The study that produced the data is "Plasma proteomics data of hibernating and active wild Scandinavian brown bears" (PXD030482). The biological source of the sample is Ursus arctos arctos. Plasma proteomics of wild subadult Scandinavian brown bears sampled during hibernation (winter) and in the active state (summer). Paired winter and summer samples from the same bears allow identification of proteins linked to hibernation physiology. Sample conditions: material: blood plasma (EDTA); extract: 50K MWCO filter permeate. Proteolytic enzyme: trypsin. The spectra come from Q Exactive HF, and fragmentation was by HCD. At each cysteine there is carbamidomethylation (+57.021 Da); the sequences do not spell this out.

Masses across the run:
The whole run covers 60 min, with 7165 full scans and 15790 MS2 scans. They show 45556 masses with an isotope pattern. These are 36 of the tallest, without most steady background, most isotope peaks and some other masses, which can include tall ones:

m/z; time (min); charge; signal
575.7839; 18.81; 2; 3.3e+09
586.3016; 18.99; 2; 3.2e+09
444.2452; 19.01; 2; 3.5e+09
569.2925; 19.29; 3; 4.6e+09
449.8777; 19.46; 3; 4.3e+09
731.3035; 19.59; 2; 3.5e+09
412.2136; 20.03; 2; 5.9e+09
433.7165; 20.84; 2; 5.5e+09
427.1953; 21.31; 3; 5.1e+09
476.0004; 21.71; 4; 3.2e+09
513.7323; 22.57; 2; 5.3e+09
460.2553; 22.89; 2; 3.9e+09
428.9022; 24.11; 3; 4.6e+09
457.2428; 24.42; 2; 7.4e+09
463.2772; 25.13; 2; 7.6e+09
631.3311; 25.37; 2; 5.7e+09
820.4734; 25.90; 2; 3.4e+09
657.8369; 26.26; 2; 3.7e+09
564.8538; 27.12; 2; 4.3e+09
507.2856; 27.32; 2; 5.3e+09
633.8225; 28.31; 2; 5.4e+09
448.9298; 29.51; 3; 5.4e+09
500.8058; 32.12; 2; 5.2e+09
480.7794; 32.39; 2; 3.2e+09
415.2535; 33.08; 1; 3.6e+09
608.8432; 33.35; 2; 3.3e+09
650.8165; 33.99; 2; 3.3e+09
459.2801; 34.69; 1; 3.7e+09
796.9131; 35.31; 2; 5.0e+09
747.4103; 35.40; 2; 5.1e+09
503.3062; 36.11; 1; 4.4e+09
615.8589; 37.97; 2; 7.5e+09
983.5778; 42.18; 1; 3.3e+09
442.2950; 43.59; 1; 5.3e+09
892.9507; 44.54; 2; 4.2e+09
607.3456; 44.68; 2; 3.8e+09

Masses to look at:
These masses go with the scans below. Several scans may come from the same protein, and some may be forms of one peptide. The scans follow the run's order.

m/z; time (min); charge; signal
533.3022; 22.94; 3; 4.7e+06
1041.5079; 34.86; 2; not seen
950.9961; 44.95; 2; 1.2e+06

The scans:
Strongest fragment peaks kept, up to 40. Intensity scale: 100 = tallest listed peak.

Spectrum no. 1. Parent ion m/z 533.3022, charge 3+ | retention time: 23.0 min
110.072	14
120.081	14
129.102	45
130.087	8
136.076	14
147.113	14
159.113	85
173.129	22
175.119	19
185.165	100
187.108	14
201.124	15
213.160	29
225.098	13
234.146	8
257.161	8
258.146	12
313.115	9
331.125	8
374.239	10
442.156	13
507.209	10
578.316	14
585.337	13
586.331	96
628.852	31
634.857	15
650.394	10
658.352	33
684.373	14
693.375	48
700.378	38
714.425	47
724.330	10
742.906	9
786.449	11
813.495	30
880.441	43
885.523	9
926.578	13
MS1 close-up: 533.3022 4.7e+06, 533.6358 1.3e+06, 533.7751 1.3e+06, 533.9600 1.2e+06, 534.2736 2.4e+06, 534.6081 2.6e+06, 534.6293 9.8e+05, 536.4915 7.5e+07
Peptide call: LDLSENTIQAIPRK
Reliability: fairly high
Source protein: Slit homolog 1 protein (SLIT1, A0A452SV86, Ursus americanus)
Ions assigned:
129.10  y1-H2O
628.85  y11++
201.12  a2
147.11  y1
926.58  y8
585.34  y10++
742.91  y13++
130.09  y1-NH3

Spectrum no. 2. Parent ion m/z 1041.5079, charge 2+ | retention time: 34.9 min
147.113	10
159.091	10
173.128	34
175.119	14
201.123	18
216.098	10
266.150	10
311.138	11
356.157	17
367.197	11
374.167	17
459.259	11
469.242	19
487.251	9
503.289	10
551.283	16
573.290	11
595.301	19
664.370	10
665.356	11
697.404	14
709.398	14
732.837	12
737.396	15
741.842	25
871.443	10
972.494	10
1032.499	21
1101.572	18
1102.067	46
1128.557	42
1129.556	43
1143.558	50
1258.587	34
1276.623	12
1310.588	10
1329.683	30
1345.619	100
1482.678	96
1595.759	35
Peptide call: ASQSLLHSN(deam)GNTYLSWFR
Reliability: high
Source protein: Ig-like domain-containing protein (A0A452TSE4, Ursus maritimus)
Ions assigned:
1345.62  y11
1482.68  y12
1143.56  y9
1595.76  y13
173.13  int SL-CO
1258.59  y10
741.84  y12++
1032.50  parent-H2O++
469.24  b5-H2O
595.30  y4
201.12  int SL
374.17  b4
356.16  b4-H2O
737.40  b7
175.12  y1
709.40  a7
732.84  y12-H2O++
459.26  a5
871.44  y6
159.09  immonium W
972.49  y7
216.10  int SQ
487.25  b5

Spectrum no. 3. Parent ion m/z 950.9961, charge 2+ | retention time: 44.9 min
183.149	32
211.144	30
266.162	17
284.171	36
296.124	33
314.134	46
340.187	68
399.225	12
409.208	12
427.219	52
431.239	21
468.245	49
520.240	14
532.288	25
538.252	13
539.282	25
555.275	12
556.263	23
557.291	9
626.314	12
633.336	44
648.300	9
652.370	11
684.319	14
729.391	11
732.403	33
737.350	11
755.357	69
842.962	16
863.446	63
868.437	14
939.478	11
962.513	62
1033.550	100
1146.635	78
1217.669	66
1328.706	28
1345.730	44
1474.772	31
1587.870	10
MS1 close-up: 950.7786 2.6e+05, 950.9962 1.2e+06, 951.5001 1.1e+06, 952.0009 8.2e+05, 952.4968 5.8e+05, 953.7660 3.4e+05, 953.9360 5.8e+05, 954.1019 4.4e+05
Peptide call: (ac)-SSPLEQALAVMVTTFHK
Reliability: high
Source protein: Protein S100 (S100A2, A0A452QG95, Ursus americanus)
Ions assigned:
1033.55  y9
1146.64  y10
755.36  b7
340.19  int PLE
1217.67  y11
863.45  y7
962.51  y8
427.22  b4
468.25  int PLEQ
314.13  b3
633.34  y5
1345.73  y12
284.17  y2
732.40  y6
296.12  b3-H2O
183.15  int PL-CO
1474.77  y13
211.14  int PL
1328.71  y12-NH3
532.29  y4
539.28  int PLEQA
556.26  b5
431.24  y3
266.16  y2-H2O
842.96  y15++
684.32  b6
868.44  b8
538.25  b5-H2O
399.23  a4
409.21  b4-H2O
939.48  b9
737.35  b7-H2O
652.37  int PLEQAL
1587.87  y14

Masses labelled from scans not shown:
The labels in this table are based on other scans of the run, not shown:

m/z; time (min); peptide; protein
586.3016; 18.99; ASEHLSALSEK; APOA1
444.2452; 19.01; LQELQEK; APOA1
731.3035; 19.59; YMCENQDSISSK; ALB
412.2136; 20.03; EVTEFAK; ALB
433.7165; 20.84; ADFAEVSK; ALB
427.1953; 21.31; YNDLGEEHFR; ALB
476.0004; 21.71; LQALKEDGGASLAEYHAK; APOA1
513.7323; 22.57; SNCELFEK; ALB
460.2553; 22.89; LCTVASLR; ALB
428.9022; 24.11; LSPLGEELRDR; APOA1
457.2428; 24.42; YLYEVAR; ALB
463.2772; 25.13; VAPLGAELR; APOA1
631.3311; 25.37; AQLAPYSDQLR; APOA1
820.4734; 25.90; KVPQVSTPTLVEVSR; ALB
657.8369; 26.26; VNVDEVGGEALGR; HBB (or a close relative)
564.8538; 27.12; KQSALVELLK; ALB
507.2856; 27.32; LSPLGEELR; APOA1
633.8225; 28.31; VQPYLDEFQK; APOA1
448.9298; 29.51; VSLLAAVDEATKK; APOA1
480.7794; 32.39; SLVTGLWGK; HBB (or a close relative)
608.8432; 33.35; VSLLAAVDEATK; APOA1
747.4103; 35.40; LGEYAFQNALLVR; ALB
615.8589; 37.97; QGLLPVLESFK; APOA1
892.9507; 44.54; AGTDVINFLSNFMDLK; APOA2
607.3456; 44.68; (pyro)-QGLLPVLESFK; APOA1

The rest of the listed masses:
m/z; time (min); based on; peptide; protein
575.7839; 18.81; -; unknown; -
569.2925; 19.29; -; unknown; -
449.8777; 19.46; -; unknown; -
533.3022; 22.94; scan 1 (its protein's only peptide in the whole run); LDLSENTIQAIPRK; SLIT1 (rests on one peptide)
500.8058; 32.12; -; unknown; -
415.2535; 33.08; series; likely a PEG-type polymer or detergent, in a series 44.026 Da apart in neutral mass; -
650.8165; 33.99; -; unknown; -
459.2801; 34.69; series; likely a PEG-type polymer or detergent, in a series 44.026 Da apart in neutral mass; -
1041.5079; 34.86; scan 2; ASQSLLHSN(deam)GNTYLSWFR; Ig-like domain-containing protein (A0A452TSE4)
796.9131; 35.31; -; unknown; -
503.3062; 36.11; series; likely a PEG-type polymer or detergent, in a series 44.026 Da apart in neutral mass; -
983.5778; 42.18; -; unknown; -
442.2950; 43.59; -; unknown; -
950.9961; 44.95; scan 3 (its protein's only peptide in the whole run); (ac)-SSPLEQALAVMVTTFHK; S100A2 (rests on one peptide)